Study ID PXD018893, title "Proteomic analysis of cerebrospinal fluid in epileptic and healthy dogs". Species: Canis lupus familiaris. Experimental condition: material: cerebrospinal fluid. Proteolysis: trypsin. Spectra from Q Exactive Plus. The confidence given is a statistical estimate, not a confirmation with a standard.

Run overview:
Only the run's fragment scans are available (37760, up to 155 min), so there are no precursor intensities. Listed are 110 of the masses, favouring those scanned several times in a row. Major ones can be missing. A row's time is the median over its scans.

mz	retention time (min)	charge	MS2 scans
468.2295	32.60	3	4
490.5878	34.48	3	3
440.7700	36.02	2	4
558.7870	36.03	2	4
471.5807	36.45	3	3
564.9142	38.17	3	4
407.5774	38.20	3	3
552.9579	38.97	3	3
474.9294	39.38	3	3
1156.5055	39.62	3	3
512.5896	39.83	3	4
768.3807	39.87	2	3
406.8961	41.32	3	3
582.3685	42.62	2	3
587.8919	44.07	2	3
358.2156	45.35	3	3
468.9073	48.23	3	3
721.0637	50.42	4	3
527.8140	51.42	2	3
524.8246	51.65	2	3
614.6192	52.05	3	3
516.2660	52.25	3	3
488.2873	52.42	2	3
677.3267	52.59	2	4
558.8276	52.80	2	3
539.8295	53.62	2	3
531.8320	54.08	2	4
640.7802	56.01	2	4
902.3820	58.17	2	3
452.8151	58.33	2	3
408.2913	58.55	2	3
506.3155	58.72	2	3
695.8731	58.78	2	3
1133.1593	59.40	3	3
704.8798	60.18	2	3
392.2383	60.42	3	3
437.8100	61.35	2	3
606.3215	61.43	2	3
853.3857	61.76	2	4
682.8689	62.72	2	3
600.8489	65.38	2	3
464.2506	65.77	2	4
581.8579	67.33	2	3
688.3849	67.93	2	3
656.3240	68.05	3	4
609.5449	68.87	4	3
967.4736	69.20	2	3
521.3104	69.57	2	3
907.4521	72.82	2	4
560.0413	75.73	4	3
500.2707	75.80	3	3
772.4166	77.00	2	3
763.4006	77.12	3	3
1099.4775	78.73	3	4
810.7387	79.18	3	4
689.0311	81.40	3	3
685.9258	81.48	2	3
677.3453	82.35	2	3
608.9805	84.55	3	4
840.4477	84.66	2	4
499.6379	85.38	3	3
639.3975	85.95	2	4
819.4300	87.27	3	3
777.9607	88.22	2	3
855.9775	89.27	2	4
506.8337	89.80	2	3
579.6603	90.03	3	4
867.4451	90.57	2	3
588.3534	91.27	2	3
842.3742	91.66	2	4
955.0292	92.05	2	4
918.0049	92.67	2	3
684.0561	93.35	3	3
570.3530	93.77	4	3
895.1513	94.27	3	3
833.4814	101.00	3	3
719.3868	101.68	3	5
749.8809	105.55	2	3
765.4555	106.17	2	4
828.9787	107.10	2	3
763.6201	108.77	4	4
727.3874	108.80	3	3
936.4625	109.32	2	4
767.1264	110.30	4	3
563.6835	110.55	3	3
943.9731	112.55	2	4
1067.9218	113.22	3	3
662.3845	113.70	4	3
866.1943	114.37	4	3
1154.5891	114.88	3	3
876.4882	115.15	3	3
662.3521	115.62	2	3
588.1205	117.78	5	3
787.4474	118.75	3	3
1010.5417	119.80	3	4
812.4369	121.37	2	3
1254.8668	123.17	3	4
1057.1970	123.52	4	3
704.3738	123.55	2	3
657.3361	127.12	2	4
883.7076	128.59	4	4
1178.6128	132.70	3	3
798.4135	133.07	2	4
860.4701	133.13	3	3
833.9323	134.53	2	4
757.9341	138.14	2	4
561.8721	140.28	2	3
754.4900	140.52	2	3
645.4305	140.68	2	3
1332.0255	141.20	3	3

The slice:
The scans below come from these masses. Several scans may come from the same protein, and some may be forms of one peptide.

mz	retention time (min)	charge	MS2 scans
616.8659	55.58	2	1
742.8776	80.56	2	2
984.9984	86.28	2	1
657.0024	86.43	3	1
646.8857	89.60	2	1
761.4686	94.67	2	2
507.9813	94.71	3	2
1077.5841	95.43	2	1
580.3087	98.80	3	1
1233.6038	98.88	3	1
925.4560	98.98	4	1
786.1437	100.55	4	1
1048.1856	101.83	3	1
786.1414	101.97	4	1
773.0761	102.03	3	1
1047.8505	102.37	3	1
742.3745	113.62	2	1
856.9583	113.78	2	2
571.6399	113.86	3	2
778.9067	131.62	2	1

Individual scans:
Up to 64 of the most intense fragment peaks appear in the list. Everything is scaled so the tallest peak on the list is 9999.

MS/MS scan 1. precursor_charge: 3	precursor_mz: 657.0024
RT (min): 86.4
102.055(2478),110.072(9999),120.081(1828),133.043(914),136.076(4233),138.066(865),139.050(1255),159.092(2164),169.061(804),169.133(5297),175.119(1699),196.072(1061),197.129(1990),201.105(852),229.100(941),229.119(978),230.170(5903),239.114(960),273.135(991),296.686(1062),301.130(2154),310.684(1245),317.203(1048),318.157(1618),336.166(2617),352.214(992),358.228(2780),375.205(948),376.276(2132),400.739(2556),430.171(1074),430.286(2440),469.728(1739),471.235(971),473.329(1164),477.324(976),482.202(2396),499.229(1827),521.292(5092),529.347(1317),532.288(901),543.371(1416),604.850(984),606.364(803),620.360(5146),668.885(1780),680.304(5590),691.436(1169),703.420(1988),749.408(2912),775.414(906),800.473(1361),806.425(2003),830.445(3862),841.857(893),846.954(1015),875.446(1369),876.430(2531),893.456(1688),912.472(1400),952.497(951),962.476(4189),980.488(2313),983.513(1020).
Best candidate: [TMT6plex]-QYVEGSSIPVPTHYY
Confidence: 0.99
Runners-up: n/a
Source protein: Autotaxin (ENPP2, A0A8C0MLE8)
Ion assignments: y3+ (482.202); y5+ (680.304); y7+ (876.430); b1+ (358.228); b2+ (521.292); b3+ (620.360); b4+ (749.408); b5+ (806.425); b6+ (893.456); b7+ (980.488); b6-H2O+ (875.446); b7-H2O+ (962.476); a7+ (952.497); internal-PTH-H2O (318.157); internal-PTH (336.166); internal-PTHY (499.229); internal-PVPTH (532.288); Imm-E (102.055); Imm-H (110.072); Imm-Y (136.076); tag ion (230.170)

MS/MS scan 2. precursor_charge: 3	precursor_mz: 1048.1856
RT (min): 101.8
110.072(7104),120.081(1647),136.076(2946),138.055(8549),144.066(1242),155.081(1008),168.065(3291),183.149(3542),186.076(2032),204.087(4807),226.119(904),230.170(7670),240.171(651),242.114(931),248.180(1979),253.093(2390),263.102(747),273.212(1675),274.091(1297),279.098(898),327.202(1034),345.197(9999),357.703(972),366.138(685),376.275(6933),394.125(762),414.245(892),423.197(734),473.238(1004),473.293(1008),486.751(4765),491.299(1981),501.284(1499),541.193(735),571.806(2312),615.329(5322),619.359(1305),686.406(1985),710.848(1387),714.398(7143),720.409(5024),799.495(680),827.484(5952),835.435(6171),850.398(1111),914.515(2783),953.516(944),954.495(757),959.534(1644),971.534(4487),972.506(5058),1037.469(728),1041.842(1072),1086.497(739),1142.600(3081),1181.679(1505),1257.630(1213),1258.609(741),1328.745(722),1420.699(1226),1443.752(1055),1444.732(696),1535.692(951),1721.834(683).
Best candidate: [TMT6plex]-N[Deamidated]GVNVISGPIFDYDYDGLHDTQDK[TMT6plex] as its M+1 isotope
Confidence: 0.90
Runners-up: n/a
Source protein: Autotaxin (ENPP2, A0A8C0MLE8)
Ion assignments: y1+ (376.275); y2+ (491.299); y3+ (619.359); y4+ (720.409); y5+ (835.435); y6+ (972.506); y6++ (486.751); y8+ (1142.600); y8++ (571.806); y9+ (1257.630); y10+ (1420.699); y10++ (710.848); y15++ (1037.469); b1+ (345.197); b3+ (501.284); b4+ (615.329); b5+ (714.398); b6+ (827.484); b7+ (914.515); b8+ (971.534); b10+ (1181.679); b11+ (1328.745); b12+ (1443.752); b14+ (1721.834); b8-H2O+ (953.516); b8-NH3+ (954.495); a3+ (473.293); a5+ (686.406); precursor-H2O+++ (1041.842); internal-GP (155.081); internal-SGP (242.114); internal-HD (253.093); internal-FD (263.102); internal-DY (279.098); internal-NVI (327.202); internal-DYD (394.125); internal-DGLH (423.197); internal-PIFD (473.238); internal-FDYD (541.193); Imm-H (110.072); Imm-F (120.081); Imm-Y (136.076); tag ion (230.170)

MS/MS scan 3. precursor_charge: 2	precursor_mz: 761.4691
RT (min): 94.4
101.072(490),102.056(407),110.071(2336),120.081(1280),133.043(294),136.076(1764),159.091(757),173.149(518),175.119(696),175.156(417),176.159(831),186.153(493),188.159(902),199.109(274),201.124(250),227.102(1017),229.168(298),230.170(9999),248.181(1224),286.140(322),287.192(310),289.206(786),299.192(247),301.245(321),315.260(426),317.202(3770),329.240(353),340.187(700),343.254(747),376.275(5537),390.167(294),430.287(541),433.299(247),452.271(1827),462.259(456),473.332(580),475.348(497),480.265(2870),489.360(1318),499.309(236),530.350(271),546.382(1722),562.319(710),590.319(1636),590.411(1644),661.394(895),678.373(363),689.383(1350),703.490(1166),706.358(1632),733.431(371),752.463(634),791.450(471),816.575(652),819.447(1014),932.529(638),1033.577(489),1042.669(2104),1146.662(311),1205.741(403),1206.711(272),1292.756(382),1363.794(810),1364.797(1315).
Best candidate: [TMT6plex]-SYPEILTLK[TMT6plex]
Confidence: 0.99
Runners-up: n/a
Source protein: Autotaxin (ENPP2, A0A8C0MLE8)
Ion assignments: y1+ (376.275); y2+ (489.360); y3+ (590.411); y4+ (703.490); y5+ (816.575); y7+ (1042.669); y8+ (1205.741); b1+ (317.202); b2+ (480.265); b4+ (706.358); b5+ (819.447); b6+ (932.529); b7+ (1033.577); b8+ (1146.662); b2-H2O+ (462.259); a1+ (289.206); a2+ (452.271); a5+ (791.450); precursor-H2O++ (752.463); internal-PE-CO (199.109); internal-PE (227.102); internal-PEI (340.187); internal-YPE (390.167); Imm-E (102.056); Imm-Y (136.076); tag ion (230.170)

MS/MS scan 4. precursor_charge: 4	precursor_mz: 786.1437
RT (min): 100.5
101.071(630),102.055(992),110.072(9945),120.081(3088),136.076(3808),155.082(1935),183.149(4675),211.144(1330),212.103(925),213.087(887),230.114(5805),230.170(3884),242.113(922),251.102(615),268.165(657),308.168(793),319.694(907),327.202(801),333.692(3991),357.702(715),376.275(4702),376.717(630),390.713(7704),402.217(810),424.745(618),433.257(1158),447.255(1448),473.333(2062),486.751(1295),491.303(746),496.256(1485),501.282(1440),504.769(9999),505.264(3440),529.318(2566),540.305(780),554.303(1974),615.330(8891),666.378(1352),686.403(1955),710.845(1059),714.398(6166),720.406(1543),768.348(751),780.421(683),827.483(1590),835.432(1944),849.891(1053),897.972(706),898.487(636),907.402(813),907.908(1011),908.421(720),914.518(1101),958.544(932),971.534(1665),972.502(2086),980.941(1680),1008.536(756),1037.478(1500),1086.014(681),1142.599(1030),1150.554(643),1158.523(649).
Best candidate: [TMT6plex]-N[Deamidated]GVNVISGPIFDYDYDGLHDTQDK[TMT6plex]
Confidence: 0.95
Runners-up: n/a
Source protein: Autotaxin (ENPP2, A0A8C0MLE8)
Ion assignments: y1+ (376.275); y2+ (491.303); y4+ (720.406); y5+ (835.432); y6+ (972.502); y6++ (486.751); y8+ (1142.599); y10++ (710.845); y12++ (849.891); y13++ (907.402); y14++ (980.941); y15++ (1037.478); y16++ (1086.014); b2+ (402.217); b3+ (501.282); b4+ (615.330); b5+ (714.398); b6+ (827.483); b7+ (914.518); b8+ (971.534); a5+ (686.403); internal-GP (155.082); internal-PI-CO (183.149); internal-PI (211.144); internal-TQ-H2O (212.103); internal-TQ (230.114); internal-SGP (242.113); internal-GPI (268.165); internal-NVI (327.202); Imm-Q (101.071); Imm-H (110.072); Imm-F (120.081); Imm-Y (136.076); tag ion (230.170); y13++ iso1 (907.908)

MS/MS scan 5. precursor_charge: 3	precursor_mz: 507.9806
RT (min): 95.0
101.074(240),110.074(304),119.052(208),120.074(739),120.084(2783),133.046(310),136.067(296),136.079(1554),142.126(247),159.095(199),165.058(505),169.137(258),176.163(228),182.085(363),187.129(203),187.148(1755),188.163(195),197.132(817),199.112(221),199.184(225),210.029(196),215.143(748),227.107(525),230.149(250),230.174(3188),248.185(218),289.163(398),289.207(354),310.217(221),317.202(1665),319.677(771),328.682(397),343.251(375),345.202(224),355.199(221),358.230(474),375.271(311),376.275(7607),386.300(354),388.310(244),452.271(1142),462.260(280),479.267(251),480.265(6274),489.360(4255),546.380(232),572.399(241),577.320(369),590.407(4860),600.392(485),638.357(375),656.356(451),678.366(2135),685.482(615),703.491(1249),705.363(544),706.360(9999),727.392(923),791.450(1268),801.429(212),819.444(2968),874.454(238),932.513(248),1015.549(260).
Same neutral mass as scan 3, at another charge. The peaks in common include scan 3's b1+, b2+, b4+, b5+, y1+, y2+, y3+ and y4+.
Best candidate: [TMT6plex]-SYPEILTLK[TMT6plex]
Confidence: 0.99
Runners-up: n/a
Source protein: Autotaxin (ENPP2, A0A8C0MLE8)
Ion assignments: y1+ (376.275); y2+ (489.360); y3+ (590.407); y4+ (703.491); b1+ (317.202); b2+ (480.265); b3+ (577.320); b4+ (706.360); b5+ (819.444); y3-H2O+ (572.399); y4-H2O+ (685.482); b5-H2O+ (801.429); a1+ (289.207); a2+ (452.271); a4+ (678.366); a5+ (791.450)

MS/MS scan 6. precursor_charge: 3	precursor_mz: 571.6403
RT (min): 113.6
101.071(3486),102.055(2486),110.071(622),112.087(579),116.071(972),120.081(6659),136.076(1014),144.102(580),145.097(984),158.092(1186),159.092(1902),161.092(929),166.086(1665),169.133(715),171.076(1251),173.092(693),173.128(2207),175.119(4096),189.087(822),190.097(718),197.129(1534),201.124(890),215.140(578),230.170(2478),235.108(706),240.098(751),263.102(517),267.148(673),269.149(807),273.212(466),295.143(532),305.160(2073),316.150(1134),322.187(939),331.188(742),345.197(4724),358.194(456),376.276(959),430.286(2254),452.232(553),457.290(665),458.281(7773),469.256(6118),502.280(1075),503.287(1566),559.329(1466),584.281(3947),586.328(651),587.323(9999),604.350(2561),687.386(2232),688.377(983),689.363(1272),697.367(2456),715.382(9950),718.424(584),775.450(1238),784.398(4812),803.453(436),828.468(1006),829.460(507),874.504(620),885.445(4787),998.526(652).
Best candidate: [TMT6plex]-DIEQLTSLDFFR
Confidence: 0.99
Runners-up: n/a
Source protein: Autotaxin (ENPP2, A0A8C0MLE8)
Ion assignments: y1+ (175.119); y2+ (322.187); y3+ (469.256); y4+ (584.281); y5+ (697.367); y6+ (784.398); y7+ (885.445); y8+ (998.526); b1+ (345.197); b2+ (458.281); b3+ (587.323); b4+ (715.382); b5+ (828.468); y1-NH3+ (158.092); y2-NH3+ (305.160); y3-NH3+ (452.232); a2+ (430.286); a3+ (559.329); a4+ (687.386); internal-TS-CO (161.092); internal-TS-H2O (171.076); internal-SL-CO (173.128); internal-TS (189.087); internal-LT-H2O (197.129); internal-SL (201.124); internal-LT (215.140); internal-DF-CO (235.108); internal-DF (263.102); internal-FF-CO (267.148); internal-FF (295.143); internal-SLD (316.150); Imm-Q (101.071); Imm-E (102.055); Imm-R-NH3 (112.087); Imm-F (120.081); tag ion (230.170)

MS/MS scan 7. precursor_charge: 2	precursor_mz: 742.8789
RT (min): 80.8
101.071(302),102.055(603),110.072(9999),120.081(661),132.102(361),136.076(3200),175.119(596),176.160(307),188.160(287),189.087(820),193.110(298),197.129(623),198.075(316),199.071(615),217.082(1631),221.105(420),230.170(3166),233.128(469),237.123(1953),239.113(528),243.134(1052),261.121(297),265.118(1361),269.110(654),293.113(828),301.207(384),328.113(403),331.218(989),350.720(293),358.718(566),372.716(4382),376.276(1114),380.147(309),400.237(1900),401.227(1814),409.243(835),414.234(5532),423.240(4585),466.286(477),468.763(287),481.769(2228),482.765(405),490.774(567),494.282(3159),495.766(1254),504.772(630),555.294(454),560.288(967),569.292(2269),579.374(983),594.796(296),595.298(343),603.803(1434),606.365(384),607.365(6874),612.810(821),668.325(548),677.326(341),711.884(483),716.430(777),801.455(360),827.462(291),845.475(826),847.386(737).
Best candidate: [TMT6plex]-TYLHTYESEI
Confidence: 0.99
Runners-up: n/a
Source protein: Autotaxin (ENPP2, A0A8C0MLE8)
Ion assignments: y1+ (132.102); b1+ (331.218); b2+ (494.282); b3+ (607.365); b5+ (845.475); b5++ (423.240); b6++ (504.772); b7++ (569.292); b8++ (612.810); b9++ (677.326); y2-H2O+ (243.134); b5-H2O+ (827.462); b5-H2O++ (414.234); b6-H2O++ (495.766); b7-H2O++ (560.288); b8-H2O++ (603.803); b9-H2O++ (668.325); a2+ (466.286); a3+ (579.374); internal-ES-CO (189.087); internal-ES-H2O (199.071); internal-ES (217.082); internal-HT-H2O (221.105); internal-TY-CO (237.123); internal-HT (239.113); internal-TY (265.118); internal-YE (293.113); internal-YES (380.147); Imm-E (102.055); Imm-H (110.072); Imm-Y (136.076); tag ion (230.170)

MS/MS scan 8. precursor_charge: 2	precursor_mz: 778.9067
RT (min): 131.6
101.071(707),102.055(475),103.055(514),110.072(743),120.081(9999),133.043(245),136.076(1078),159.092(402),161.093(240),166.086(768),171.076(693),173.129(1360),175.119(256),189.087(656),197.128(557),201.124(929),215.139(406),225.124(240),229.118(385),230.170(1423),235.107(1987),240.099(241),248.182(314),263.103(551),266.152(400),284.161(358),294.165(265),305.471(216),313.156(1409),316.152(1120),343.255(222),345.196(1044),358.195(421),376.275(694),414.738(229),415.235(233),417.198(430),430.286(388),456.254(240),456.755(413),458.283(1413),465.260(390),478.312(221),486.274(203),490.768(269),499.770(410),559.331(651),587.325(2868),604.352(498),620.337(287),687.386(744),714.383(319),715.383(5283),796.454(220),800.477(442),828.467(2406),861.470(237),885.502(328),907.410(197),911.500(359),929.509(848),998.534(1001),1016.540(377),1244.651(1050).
Compared with scan 6, the neutral mass is about 156.10 Da lighter. Shared peaks include scan 6's b1+, b2+, b3+, b4+ and b5+. Moved by the same mass: scan 6's y2+ to 166.086 (y1+ here), y3+ to 313.156 (y2+ here).
Best candidate: [TMT6plex]-DIEQLTSLDFF
Confidence: 0.99
Runners-up: n/a
Source protein: Autotaxin (ENPP2, A0A8C0MLE8)
Ion assignments: y1+ (166.086); y2+ (313.156); b1+ (345.196); b2+ (458.283); b3+ (587.325); b4+ (715.383); b5+ (828.467); b6+ (929.509); b7+ (1016.540); b9+ (1244.651); b6-H2O+ (911.500); b7-H2O+ (998.534); a2+ (430.286); a3+ (559.331); a4+ (687.386); a5+ (800.477); internal-TS-CO (161.093); internal-TS-H2O (171.076); internal-SL-CO (173.129); internal-TS (189.087); internal-LT-H2O (197.128); internal-SL (201.124); internal-LT (215.139); internal-LD (229.118); internal-DF-CO (235.107); internal-DF (263.103); internal-SLD (316.152); internal-TSLD (417.198); Imm-Q (101.071); Imm-E (102.055); Imm-F (120.081); tag ion (230.170)

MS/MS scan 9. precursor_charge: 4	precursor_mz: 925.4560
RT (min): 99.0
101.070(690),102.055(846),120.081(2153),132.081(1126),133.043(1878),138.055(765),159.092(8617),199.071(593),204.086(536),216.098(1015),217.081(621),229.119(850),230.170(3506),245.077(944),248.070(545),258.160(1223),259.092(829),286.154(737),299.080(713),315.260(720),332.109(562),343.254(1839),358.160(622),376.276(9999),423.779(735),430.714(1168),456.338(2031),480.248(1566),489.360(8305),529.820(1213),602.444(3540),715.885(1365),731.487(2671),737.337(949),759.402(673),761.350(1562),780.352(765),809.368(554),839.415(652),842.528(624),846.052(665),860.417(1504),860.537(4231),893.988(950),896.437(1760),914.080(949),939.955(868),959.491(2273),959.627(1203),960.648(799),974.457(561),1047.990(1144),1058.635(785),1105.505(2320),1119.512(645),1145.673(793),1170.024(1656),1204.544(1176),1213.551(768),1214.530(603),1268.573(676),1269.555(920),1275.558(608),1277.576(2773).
Best candidate: [TMT6plex]-ILPHRPDNEESC[Carbamidomethyl]NSSEDESQWVEELIK[TMT6plex]
Confidence: 0.99
Runners-up: n/a
Source protein: Autotaxin (ENPP2, A0A8C0MLE8)
Ion assignments: y1+ (376.276); y2+ (489.360); y3+ (602.444); y4+ (731.487); y5+ (860.537); y7+ (1145.673); b1+ (343.254); b2+ (456.338); b5++ (423.779); b7+ (1058.635); b7++ (529.820); b10++ (715.885); b11++ (759.402); b12++ (839.415); b13++ (896.437); b14++ (939.955); b16++ (1047.990); b17++ (1105.505); b17+++ (737.337); b18++ (1170.024); b18+++ (780.352); b19++ (1213.551); b19+++ (809.368); b20++ (1277.576); b21+++ (914.080); b15-H2O++ (974.457); b19-H2O++ (1204.544); b20-H2O++ (1268.573); a1+ (315.260); internal-ES-H2O (199.071); internal-SQ (216.098); internal-ES (217.081); internal-VE (229.119); internal-ED (245.077); internal-SC[Carbamidomethyl] (248.070); internal-WV-CO (258.160); internal-EE (259.092); internal-WV (286.154); internal-SED (332.109); internal-VEE (358.160); Imm-Q (101.070); Imm-E (102.055); Imm-C(cam) (133.043); Imm-W (159.092); tag ion (230.170)

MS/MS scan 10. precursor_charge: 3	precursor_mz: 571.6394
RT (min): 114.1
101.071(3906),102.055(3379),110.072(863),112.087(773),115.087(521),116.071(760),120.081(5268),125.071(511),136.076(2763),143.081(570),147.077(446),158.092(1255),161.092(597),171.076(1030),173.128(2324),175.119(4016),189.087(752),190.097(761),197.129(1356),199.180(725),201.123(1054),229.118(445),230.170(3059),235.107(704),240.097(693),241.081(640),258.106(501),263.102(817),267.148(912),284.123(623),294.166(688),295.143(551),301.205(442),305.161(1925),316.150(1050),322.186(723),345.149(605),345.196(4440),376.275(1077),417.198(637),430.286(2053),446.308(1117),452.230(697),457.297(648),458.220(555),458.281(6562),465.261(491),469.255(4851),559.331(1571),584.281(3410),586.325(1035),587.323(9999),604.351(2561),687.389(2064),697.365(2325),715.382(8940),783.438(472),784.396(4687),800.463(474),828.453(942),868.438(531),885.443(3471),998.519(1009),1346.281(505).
Same precursor as scan 6. Recurring here: scan 6's y1+, y2+, y3+, y4+, y5+, y6+, y7+ and y8+.
Best candidate: [TMT6plex]-DIEQLTSLDFFR
Confidence: 0.99
Runners-up: n/a
Source protein: Autotaxin (ENPP2, A0A8C0MLE8)
Ion assignments: y1+ (175.119); y2+ (322.186); y3+ (469.255); y4+ (584.281); y5+ (697.365); y6+ (784.396); y7+ (885.443); y8+ (998.519); b1+ (345.196); b2+ (458.281); b3+ (587.323); b4+ (715.382); b5+ (828.453); y1-NH3+ (158.092); y2-NH3+ (305.161); y3-NH3+ (452.230); a2+ (430.286); a3+ (559.331); a4+ (687.389); internal-TS-CO (161.092); internal-TS-H2O (171.076); internal-SL-CO (173.128); internal-TS (189.087); internal-SL (201.123); internal-LD (229.118); internal-DF-CO (235.107); internal-EQ-H2O (240.097); internal-EQ (258.106); internal-DF (263.102); internal-FF-CO (267.148); internal-FF (295.143); internal-SLD (316.150); internal-TSLD (417.198); Imm-Q (101.071); Imm-E (102.055); Imm-R-NH3 (112.087); Imm-F (120.081); tag ion (230.170)

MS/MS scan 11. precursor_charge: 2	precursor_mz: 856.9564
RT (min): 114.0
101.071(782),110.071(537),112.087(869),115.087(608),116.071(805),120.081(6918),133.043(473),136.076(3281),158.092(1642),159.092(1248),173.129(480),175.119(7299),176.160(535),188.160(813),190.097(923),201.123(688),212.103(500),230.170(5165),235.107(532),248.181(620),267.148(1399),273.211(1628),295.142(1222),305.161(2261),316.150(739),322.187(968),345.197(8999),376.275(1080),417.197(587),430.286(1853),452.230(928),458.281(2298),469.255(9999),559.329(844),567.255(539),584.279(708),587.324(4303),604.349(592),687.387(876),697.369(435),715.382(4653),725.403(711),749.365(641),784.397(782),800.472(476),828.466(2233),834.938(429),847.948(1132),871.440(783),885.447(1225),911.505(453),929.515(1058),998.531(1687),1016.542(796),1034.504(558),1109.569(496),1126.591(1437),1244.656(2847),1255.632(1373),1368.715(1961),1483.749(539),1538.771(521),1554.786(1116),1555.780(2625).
The same neutral mass as scan 6, at another charge and at about the same time. Recurring here: that scan's y1+, y2+, y3+, y4+, y5+, y6+, y7+ and y8+.
Best candidate: [TMT6plex]-DIEQLTSLDFFR
Confidence: 0.99
Runners-up: n/a
Source protein: Autotaxin (ENPP2, A0A8C0MLE8)
Ion assignments: y1+ (175.119); y2+ (322.187); y3+ (469.255); y4+ (584.279); y5+ (697.369); y6+ (784.397); y7+ (885.447); y8+ (998.531); y9+ (1126.591); y10+ (1255.632); y11+ (1368.715); b1+ (345.197); b2+ (458.281); b3+ (587.324); b4+ (715.382); b5+ (828.466); b6+ (929.515); b7+ (1016.542); b9+ (1244.656); y1-NH3+ (158.092); y2-NH3+ (305.161); y3-NH3+ (452.230); y4-NH3+ (567.255); y9-NH3+ (1109.569); b6-H2O+ (911.505); a2+ (430.286); a3+ (559.329); a4+ (687.387); a5+ (800.472); precursor-H2O++ (847.948); internal-SL-CO (173.129); internal-SL (201.123); internal-FF-CO (267.148); internal-FF (295.142); internal-SLD (316.150); internal-TSLD (417.197); Imm-Q (101.071); Imm-R-NH3 (112.087); Imm-F (120.081); tag ion (230.170)

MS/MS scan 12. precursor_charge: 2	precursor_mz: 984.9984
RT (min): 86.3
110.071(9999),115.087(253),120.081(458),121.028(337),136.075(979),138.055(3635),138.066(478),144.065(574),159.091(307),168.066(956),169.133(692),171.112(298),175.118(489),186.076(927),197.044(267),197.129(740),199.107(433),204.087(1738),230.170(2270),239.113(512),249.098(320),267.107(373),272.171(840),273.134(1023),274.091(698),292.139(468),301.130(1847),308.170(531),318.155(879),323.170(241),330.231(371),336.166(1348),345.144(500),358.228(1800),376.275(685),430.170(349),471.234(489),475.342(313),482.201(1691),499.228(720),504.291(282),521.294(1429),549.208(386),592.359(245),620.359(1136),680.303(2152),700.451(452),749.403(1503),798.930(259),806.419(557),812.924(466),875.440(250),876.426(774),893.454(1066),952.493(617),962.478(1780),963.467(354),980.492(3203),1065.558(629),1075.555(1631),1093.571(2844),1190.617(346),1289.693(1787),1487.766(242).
Same neutral mass as scan 1, in a different charge state and at about the same time. Shared peaks include scan 1's b3+, b4+, b5+, b6+, b7+, y3+, y5+ and y7+.
Best candidate: [TMT6plex]-QYVEGSSIPVPTHYY
Confidence: 0.99
Runners-up: n/a
Source protein: Autotaxin (ENPP2, A0A8C0MLE8)
Ion assignments: y2+ (345.144); y3+ (482.201); y5+ (680.303); y7+ (876.426); b1+ (358.228); b2+ (521.294); b3+ (620.359); b4+ (749.403); b5+ (806.419); b6+ (893.454); b7+ (980.492); b8+ (1093.571); b9+ (1190.617); b10+ (1289.693); b13++ (812.924); b6-H2O+ (875.440); b7-H2O+ (962.478); b7-NH3+ (963.467); b8-H2O+ (1075.555); a1+ (330.231); a3+ (592.359); a7+ (952.493); internal-PV-CO (169.133); internal-PT-CO (171.112); internal-PV (197.129); internal-PT (199.107); internal-TH (239.113); internal-HY-CO (273.134); internal-HY (301.130); internal-PTH-H2O (318.155); internal-PTH (336.166); internal-PTHY (499.228); Imm-H (110.071); Imm-Y (136.075); tag ion (230.170)

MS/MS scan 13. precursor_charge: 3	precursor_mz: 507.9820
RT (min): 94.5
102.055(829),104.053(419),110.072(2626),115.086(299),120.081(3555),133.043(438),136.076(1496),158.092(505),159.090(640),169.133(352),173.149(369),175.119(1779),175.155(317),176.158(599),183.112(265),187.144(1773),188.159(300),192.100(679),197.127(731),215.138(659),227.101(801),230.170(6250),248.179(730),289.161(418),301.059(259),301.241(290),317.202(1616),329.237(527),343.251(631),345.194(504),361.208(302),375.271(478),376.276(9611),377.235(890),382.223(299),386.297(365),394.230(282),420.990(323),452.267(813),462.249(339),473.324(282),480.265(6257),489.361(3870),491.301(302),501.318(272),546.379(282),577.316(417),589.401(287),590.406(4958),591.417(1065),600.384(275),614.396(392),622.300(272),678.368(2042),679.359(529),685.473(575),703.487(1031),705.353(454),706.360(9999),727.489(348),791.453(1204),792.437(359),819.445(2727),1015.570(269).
The same neutral mass as scan 3, in a different charge state and at about the same time. Recurring here: scan 3's b1+, b2+, b4+, b5+, y1+, y2+, y3+ and y4+.
Best candidate: [TMT6plex]-SYPEILTLK[TMT6plex]
Confidence: 0.99
Runners-up: n/a
Source protein: Autotaxin (ENPP2, A0A8C0MLE8)
Ion assignments: y1+ (376.276); y2+ (489.361); y3+ (590.406); y4+ (703.487); b1+ (317.202); b2+ (480.265); b3+ (577.316); b4+ (706.360); b5+ (819.445); b7-H2O+ (1015.570); a2+ (452.267); a4+ (678.368); a5+ (791.453); internal-LT-CO (187.144); internal-LT-H2O (197.127); internal-LT (215.138); internal-PE (227.101); Imm-E (102.055); Imm-Y (136.076); tag ion (230.170)

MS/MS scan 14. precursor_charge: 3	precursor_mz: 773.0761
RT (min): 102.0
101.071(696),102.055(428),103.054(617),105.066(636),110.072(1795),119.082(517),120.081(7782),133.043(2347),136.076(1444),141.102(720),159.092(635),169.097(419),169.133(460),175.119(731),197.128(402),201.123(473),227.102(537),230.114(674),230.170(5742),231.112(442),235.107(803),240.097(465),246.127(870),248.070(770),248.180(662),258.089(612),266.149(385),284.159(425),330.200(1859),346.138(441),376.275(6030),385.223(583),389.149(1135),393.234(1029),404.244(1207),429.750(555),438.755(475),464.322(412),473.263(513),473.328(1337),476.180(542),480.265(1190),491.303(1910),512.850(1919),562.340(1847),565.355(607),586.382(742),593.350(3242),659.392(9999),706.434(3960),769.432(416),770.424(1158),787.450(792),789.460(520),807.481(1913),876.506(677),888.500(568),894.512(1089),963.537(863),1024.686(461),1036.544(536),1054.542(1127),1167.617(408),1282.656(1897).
Best candidate: [TMT6plex]-YSIITSC[Carbamidomethyl]LDFTQPADK[TMT6plex]
Confidence: 0.99
Runners-up: n/a
Source protein: Autotaxin (ENPP2, A0A8C0MLE8)
Ion assignments: y1+ (376.275); y2+ (491.303); y3+ (562.340); y4+ (659.392); y4++ (330.200); y5+ (787.450); y6+ (888.500); b1+ (393.234); b2+ (480.265); b3+ (593.350); b4+ (706.434); b5+ (807.481); b6+ (894.512); b7+ (1054.542); b9+ (1282.656); y5-NH3+ (770.424); y5-H2O++ (385.223); b6-H2O+ (876.506); a3+ (565.355); internal-PA-CO (141.102); internal-PA (169.097); internal-SI (201.123); internal-TQ (230.114); internal-SC[Carbamidomethyl] (248.070); internal-C[Carbamidomethyl]LD (389.149); internal-SC[Carbamidomethyl]LD (476.180); Imm-Q (101.071); Imm-F (120.081); Imm-C(cam) (133.043); Imm-Y (136.076); tag ion (230.170)

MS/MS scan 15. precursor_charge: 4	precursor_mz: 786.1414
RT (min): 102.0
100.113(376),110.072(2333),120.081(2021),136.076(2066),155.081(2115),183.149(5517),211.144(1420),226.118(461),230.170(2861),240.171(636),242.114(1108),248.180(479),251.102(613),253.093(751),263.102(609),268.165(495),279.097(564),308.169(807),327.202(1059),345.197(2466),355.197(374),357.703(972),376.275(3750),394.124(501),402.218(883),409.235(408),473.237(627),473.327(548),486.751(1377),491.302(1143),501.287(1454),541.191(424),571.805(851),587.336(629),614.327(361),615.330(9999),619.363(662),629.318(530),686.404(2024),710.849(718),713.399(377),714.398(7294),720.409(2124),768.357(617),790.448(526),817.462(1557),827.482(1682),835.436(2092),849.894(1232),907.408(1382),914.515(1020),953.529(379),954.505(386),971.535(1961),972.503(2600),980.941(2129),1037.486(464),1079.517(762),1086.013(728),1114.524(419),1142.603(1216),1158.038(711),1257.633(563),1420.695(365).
Same precursor as scan 4. Shared peaks include that scan's y6++, y8+, y10++, y12++, y13++, y14++, y15++ and y16++.
Best candidate: [TMT6plex]-N[Deamidated]GVNVISGPIFDYDYDGLHDTQDK[TMT6plex]
Confidence: 0.99
Runners-up: n/a
Source protein: Autotaxin (ENPP2, A0A8C0MLE8)
Ion assignments: y1+ (376.275); y2+ (491.302); y3+ (619.363); y4+ (720.409); y5+ (835.436); y6+ (972.503); y6++ (486.751); y8+ (1142.603); y8++ (571.805); y9+ (1257.633); y9++ (629.318); y10+ (1420.695); y10++ (710.849); y11++ (768.357); y12++ (849.894); y13++ (907.408); y14++ (980.941); y15++ (1037.486); y16++ (1086.013); y17++ (1114.524); y18++ (1158.038); b1+ (345.197); b2+ (402.218); b3+ (501.287); b4+ (615.330); b5+ (714.398); b6+ (827.482); b7+ (914.515); b8+ (971.535); b8-H2O+ (953.529); b8-NH3+ (954.505); a4+ (587.336); a5+ (686.404); internal-GP (155.081); internal-PI-CO (183.149); internal-PI (211.144); internal-SGP (242.114); internal-DY-CO (251.102); internal-HD (253.093); internal-FD (263.102); internal-GPI (268.165); internal-DY (279.097); internal-NVI (327.202); internal-ISGP (355.197); internal-DYD (394.124); internal-PIFD (473.237); internal-FDYD (541.191); Imm-H (110.072); Imm-F (120.081); Imm-Y (136.076); tag ion (230.170)

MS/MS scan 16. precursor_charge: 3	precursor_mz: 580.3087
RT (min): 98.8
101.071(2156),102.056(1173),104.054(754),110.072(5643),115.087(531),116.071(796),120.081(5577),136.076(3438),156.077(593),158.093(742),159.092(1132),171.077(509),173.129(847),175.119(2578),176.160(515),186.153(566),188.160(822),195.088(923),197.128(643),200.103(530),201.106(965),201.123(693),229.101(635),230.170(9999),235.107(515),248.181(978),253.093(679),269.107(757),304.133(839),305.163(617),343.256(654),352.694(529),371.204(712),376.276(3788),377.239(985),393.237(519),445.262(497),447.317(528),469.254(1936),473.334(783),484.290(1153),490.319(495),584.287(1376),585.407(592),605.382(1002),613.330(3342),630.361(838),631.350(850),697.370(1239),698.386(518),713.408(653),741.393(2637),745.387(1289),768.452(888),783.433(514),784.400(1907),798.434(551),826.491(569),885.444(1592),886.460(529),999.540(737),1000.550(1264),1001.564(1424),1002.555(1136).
Relative to scan 6, the neutral mass is about 26.01 Da heavier. Shared peaks include that scan's y1+, y3+, y4+, y5+, y6+ and y7+. Shifted by that mass: that scan's b1+ to 371.204 (b3+ here), b2+ to 484.290 (b4+ here), b3+ to 613.330 (b5+ here), b4+ to 741.393 (b6+ here).
Best candidate: VRDIEQLTSLDFFR
Confidence: 0.99
Runners-up: n/a
Source protein: Autotaxin (ENPP2, A0A8C0MLE8)
Ion assignments: y1+ (175.119); y3+ (469.254); y4+ (584.287); y5+ (697.370); y6+ (784.400); y7+ (885.444); b3+ (371.204); b4+ (484.290); b5+ (613.330); b6+ (741.393); y1-NH3+ (158.093); y2-NH3+ (305.163); b2-NH3++ (120.081); Imm-Q (101.071); Imm-E (102.056)

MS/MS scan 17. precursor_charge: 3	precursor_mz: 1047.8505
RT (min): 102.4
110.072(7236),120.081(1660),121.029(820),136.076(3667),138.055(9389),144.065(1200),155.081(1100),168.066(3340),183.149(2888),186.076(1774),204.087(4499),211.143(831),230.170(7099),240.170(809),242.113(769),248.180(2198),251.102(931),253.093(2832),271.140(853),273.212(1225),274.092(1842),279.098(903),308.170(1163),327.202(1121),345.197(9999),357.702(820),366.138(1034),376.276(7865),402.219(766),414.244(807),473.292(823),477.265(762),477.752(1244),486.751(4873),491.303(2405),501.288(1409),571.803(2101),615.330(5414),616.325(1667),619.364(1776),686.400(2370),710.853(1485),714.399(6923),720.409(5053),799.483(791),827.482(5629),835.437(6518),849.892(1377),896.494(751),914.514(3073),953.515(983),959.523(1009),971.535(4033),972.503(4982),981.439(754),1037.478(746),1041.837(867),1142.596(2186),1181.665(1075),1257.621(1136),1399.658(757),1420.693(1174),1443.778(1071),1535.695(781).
The same neutral mass as scan 15, in a different charge state and at about the same time. Shared peaks include that scan's y6++, y8+, y8++, y9+, y10+, y10++, y12++ and y15++.
Best candidate: [TMT6plex]-N[Deamidated]GVNVISGPIFDYDYDGLHDTQDK[TMT6plex]
Confidence: 0.99
Runners-up: n/a
Source protein: Autotaxin (ENPP2, A0A8C0MLE8)
Ion assignments: y1+ (376.276); y2+ (491.303); y3+ (619.364); y4+ (720.409); y5+ (835.437); y6+ (972.503); y6++ (486.751); y8+ (1142.596); y8++ (571.803); y9+ (1257.621); y10+ (1420.693); y10++ (710.853); y12++ (849.892); y15++ (1037.478); b1+ (345.197); b2+ (402.219); b3+ (501.288); b4+ (615.330); b5+ (714.399); b6+ (827.482); b7+ (914.514); b8+ (971.535); b10+ (1181.665); b12+ (1443.778); a3+ (473.292); a5+ (686.400); a6+ (799.483); internal-GP (155.081); internal-PI-CO (183.149); internal-PI (211.143); internal-SGP (242.113); internal-DY-CO (251.102); internal-HD (253.093); internal-GVN (271.140); internal-DY (279.098); internal-GLH (308.170); internal-NVI (327.202); Imm-H (110.072); Imm-F (120.081); Imm-Y (136.076); tag ion (230.170)

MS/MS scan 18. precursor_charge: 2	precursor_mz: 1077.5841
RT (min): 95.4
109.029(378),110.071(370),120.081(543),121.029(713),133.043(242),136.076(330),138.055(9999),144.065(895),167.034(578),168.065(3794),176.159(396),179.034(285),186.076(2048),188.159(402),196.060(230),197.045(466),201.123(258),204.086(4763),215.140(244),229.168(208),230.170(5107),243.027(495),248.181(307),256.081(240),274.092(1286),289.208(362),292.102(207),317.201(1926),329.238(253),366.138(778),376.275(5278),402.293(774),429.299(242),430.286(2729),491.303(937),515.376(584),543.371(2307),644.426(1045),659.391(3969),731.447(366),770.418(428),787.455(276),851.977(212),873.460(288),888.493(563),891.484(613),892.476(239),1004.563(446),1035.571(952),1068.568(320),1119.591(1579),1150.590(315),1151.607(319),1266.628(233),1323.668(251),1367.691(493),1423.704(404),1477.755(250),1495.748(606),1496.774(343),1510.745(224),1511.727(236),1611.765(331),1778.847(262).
Compared with scan 14, the neutral mass is about 163.05 Da lighter. The peaks in common include that scan's y1+, y2+, y4+, y5+ and y6+. Shifted by that mass: that scan's b3+ to 430.286 (b2+ here), b4+ to 543.371 (b3+ here), b5+ to 644.426 (b4+ here), b6+ to 731.447 (b5+ here), b7+ to 891.484 (b6+ here).
Best candidate: [TMT6plex]-SIITSC[Carbamidomethyl]LDFTQPADK[TMT6plex]
Confidence: 0.99
Runners-up: n/a
Source protein: Autotaxin (ENPP2, A0A8C0MLE8)
Ion assignments: y1+ (376.275); y2+ (491.303); y4+ (659.391); y5+ (787.455); y6+ (888.493); y7+ (1035.571); y8+ (1150.590); y10+ (1423.704); y11+ (1510.745); y12+ (1611.765); b1+ (317.201); b2+ (430.286); b3+ (543.371); b4+ (644.426); b5+ (731.447); b6+ (891.484); b7+ (1004.563); b8+ (1119.591); b10+ (1367.691); b11+ (1495.748); y5-NH3+ (770.418); b6-H2O+ (873.460); b11-H2O+ (1477.755); a1+ (289.208); a2+ (402.293); a3+ (515.376); precursor-H2O++ (1068.568); internal-IT (215.140); Imm-F (120.081); Imm-C(cam) (133.043); tag ion (230.170)

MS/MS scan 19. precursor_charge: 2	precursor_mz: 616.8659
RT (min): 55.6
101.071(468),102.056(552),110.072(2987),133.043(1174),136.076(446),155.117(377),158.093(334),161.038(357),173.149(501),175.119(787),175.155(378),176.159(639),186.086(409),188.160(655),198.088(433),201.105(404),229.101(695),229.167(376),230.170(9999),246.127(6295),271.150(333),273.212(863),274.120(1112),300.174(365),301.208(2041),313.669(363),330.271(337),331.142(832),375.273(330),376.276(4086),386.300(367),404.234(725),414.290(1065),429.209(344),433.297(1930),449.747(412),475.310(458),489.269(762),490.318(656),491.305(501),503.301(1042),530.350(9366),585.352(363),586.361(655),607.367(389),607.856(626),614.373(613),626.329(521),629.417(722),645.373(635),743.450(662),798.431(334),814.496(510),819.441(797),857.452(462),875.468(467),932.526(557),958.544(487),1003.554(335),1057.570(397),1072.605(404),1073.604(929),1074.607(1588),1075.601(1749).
Best candidate: [TMT6plex]-ALAEENK[TMT6plex]
Confidence: 0.90
Runners-up: n/a
Source protein: Coiled-coil domain containing 126 (CCDC126, A0A8C0RC40)
Ion assignments: y1+ (376.276); y2+ (490.318); y5+ (819.441); y6+ (932.526); b1+ (301.208); b2+ (414.290); b4+ (614.373); b6+ (857.452); a1+ (273.212); a2+ (386.300); precursor-H2O++ (607.856); Imm-E (102.056); tag ion (230.170)

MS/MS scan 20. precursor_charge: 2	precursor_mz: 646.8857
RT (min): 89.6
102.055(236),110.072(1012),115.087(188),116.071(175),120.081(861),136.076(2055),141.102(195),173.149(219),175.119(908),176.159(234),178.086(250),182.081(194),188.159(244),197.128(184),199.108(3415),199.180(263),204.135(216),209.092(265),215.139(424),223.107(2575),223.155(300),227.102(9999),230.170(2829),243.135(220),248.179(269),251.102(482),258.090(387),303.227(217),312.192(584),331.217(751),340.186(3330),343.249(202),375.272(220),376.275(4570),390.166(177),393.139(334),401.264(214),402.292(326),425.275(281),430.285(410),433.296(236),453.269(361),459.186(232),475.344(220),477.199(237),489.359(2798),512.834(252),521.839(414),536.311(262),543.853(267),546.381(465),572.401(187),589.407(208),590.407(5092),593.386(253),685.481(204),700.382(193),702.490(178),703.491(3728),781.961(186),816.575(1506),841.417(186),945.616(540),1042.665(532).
Against scan 5, this peptide measures about 229.16 Da lighter. Recurring here: scan 5's y1+, y2+, y3+ and y4+. Moved by the same mass: scan 5's b2+ to 251.102, b4+ to 477.199.
Best candidate: SYPEILTLK[TMT6plex]
Confidence: 0.99
Runners-up: n/a
Source protein: Autotaxin (ENPP2, A0A8C0MLE8)
Ion assignments: y1+ (376.275); y2+ (489.359); y3+ (590.407); y4+ (703.491); y5+ (816.575); y6+ (945.616); y7+ (1042.665); y7++ (521.839); b2+ (251.102); b4+ (477.199); y3-H2O+ (572.401); y4-H2O+ (685.481); y7-H2O++ (512.834); b4-H2O+ (459.186); a2+ (223.107); internal-LT-H2O (197.128); internal-PE-CO (199.108); internal-PE-H2O (209.092); internal-LT (215.139); internal-PE (227.102); internal-EI (243.135); internal-PEI (340.186); internal-YPE (390.166); internal-PEIL (453.269); Imm-E (102.055); Imm-Y (136.076); tag ion (230.170)

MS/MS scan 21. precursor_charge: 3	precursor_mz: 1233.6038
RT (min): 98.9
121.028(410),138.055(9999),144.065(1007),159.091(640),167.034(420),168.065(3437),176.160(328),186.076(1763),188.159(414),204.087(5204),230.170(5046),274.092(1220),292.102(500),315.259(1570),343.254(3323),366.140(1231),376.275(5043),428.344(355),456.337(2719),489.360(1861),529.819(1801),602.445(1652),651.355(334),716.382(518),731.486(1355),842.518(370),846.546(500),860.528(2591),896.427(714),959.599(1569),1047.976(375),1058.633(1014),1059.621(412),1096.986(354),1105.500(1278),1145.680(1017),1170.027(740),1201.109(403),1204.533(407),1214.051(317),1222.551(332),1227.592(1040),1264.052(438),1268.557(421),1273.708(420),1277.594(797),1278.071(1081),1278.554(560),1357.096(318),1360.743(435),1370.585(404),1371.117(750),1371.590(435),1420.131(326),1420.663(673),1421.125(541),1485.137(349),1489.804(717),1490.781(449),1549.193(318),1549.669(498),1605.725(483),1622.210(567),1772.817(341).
Same neutral mass as scan 9, at another charge and at about the same time. Recurring here: that scan's b18++, b20++, y1+, y2+, y3+, y4+, y5+ and y7+.
Best candidate: [TMT6plex]-ILPHRPDNEESC[Carbamidomethyl]NSSEDESQWVEELIK[TMT6plex]
Confidence: 0.99
Runners-up: n/a
Source protein: Autotaxin (ENPP2, A0A8C0MLE8)
Ion assignments: y1+ (376.275); y2+ (489.360); y3+ (602.445); y4+ (731.486); y5+ (860.528); y6+ (959.599); y7+ (1145.680); y9+ (1360.743); y10+ (1489.804); y19++ (1264.052); y25++ (1622.210); b1+ (343.254); b2+ (456.337); b5+ (846.546); b7+ (1058.633); b7++ (529.819); b9++ (651.355); b13++ (896.427); b16++ (1047.976); b17++ (1105.500); b18++ (1170.027); b20++ (1277.594); b21++ (1370.585); b22++ (1420.131); b24++ (1549.193); b25++ (1605.725); y5-H2O+ (842.518); b17-NH3++ (1096.986); b19-H2O++ (1204.533); b20-H2O++ (1268.557); a1+ (315.259); a2+ (428.344); precursor-H2O+++ (1227.592); Imm-W (159.091); tag ion (230.170)

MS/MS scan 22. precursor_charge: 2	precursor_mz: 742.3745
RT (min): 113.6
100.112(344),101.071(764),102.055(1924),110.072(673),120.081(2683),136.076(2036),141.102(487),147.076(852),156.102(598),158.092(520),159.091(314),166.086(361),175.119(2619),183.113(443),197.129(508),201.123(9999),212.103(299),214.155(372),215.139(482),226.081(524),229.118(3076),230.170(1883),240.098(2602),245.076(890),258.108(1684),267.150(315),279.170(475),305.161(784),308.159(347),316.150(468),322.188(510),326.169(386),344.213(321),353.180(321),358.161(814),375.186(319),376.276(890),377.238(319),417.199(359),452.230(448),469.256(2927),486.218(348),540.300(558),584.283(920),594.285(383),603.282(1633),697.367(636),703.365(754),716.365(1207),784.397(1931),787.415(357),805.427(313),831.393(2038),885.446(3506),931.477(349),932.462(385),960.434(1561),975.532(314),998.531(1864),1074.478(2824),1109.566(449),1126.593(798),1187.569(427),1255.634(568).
Relative to scan 10, the neutral mass is about 229.16 Da lighter. Recurring here: that scan's y1+, y2+, y3+, y4+, y5+, y6+, y7+ and y8+. Shifted by that mass: that scan's b2+ to 229.118, b3+ to 358.161, b4+ to 486.218.
Best candidate: DIEQLTSLDFFR
Confidence: 0.99
Runners-up: n/a
Source protein: Autotaxin (ENPP2, A0A8C0MLE8)
Ion assignments: y1+ (175.119); y2+ (322.188); y3+ (469.256); y4+ (584.283); y5+ (697.367); y6+ (784.397); y7+ (885.446); y8+ (998.531); y9+ (1126.593); y10+ (1255.634); b2+ (229.118); b3+ (358.161); b4+ (486.218); y1-NH3+ (158.092); y2-NH3+ (305.161); y3-NH3+ (452.230); y9-NH3+ (1109.566); a2+ (201.123); internal-LT-H2O (197.129); internal-LT (215.139); internal-EQ-H2O (240.098); internal-EQ (258.108); internal-SLD (316.150); internal-TSLD (417.199); Imm-Q (101.071); Imm-E (102.055); Imm-F (120.081)

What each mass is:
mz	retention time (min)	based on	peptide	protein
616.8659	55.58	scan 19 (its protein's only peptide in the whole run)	[TMT6plex]-ALAEENK[TMT6plex]	CCDC126 (rests on one peptide)
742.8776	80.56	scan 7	[TMT6plex]-TYLHTYESEI	ENPP2
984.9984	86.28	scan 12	[TMT6plex]-QYVEGSSIPVPTHYY	ENPP2
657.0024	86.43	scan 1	[TMT6plex]-QYVEGSSIPVPTHYY	ENPP2
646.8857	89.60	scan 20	SYPEILTLK[TMT6plex]	ENPP2
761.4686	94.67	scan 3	[TMT6plex]-SYPEILTLK[TMT6plex]	ENPP2
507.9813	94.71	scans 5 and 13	[TMT6plex]-SYPEILTLK[TMT6plex]	ENPP2
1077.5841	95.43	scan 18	[TMT6plex]-SIITSC[Carbamidomethyl]LDFTQPADK[TMT6plex]	ENPP2
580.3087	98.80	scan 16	VRDIEQLTSLDFFR	ENPP2
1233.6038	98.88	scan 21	[TMT6plex]-ILPHRPDNEESC[Carbamidomethyl]NSSEDESQWVEELIK[TMT6plex]	ENPP2
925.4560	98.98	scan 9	[TMT6plex]-ILPHRPDNEESC[Carbamidomethyl]NSSEDESQWVEELIK[TMT6plex]	ENPP2
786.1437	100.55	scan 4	[TMT6plex]-N[Deamidated]GVNVISGPIFDYDYDGLHDTQDK[TMT6plex]	ENPP2
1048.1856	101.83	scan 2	[TMT6plex]-N[Deamidated]GVNVISGPIFDYDYDGLHDTQDK[TMT6plex] as its M+1 isotope	ENPP2
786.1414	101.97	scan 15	[TMT6plex]-N[Deamidated]GVNVISGPIFDYDYDGLHDTQDK[TMT6plex]	ENPP2
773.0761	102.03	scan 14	[TMT6plex]-YSIITSC[Carbamidomethyl]LDFTQPADK[TMT6plex]	ENPP2
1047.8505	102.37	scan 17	[TMT6plex]-N[Deamidated]GVNVISGPIFDYDYDGLHDTQDK[TMT6plex]	ENPP2
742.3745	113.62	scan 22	DIEQLTSLDFFR	ENPP2
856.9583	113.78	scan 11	[TMT6plex]-DIEQLTSLDFFR	ENPP2
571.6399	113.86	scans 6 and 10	[TMT6plex]-DIEQLTSLDFFR	ENPP2
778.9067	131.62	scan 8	[TMT6plex]-DIEQLTSLDFF	ENPP2

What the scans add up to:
- Scans 1, 2, 3, 4, 5, 6, 7, 8, 9, 10, 11, 12, 13, 14, 15, 16, 17, 18, 20, 21 and 22: 10 peptides of Autotaxin (ENPP2, A0A8C0MLE8). These scans cover residues 849-872, 875-904, 915-941, 947-960 and 965-983 of its 983 residues.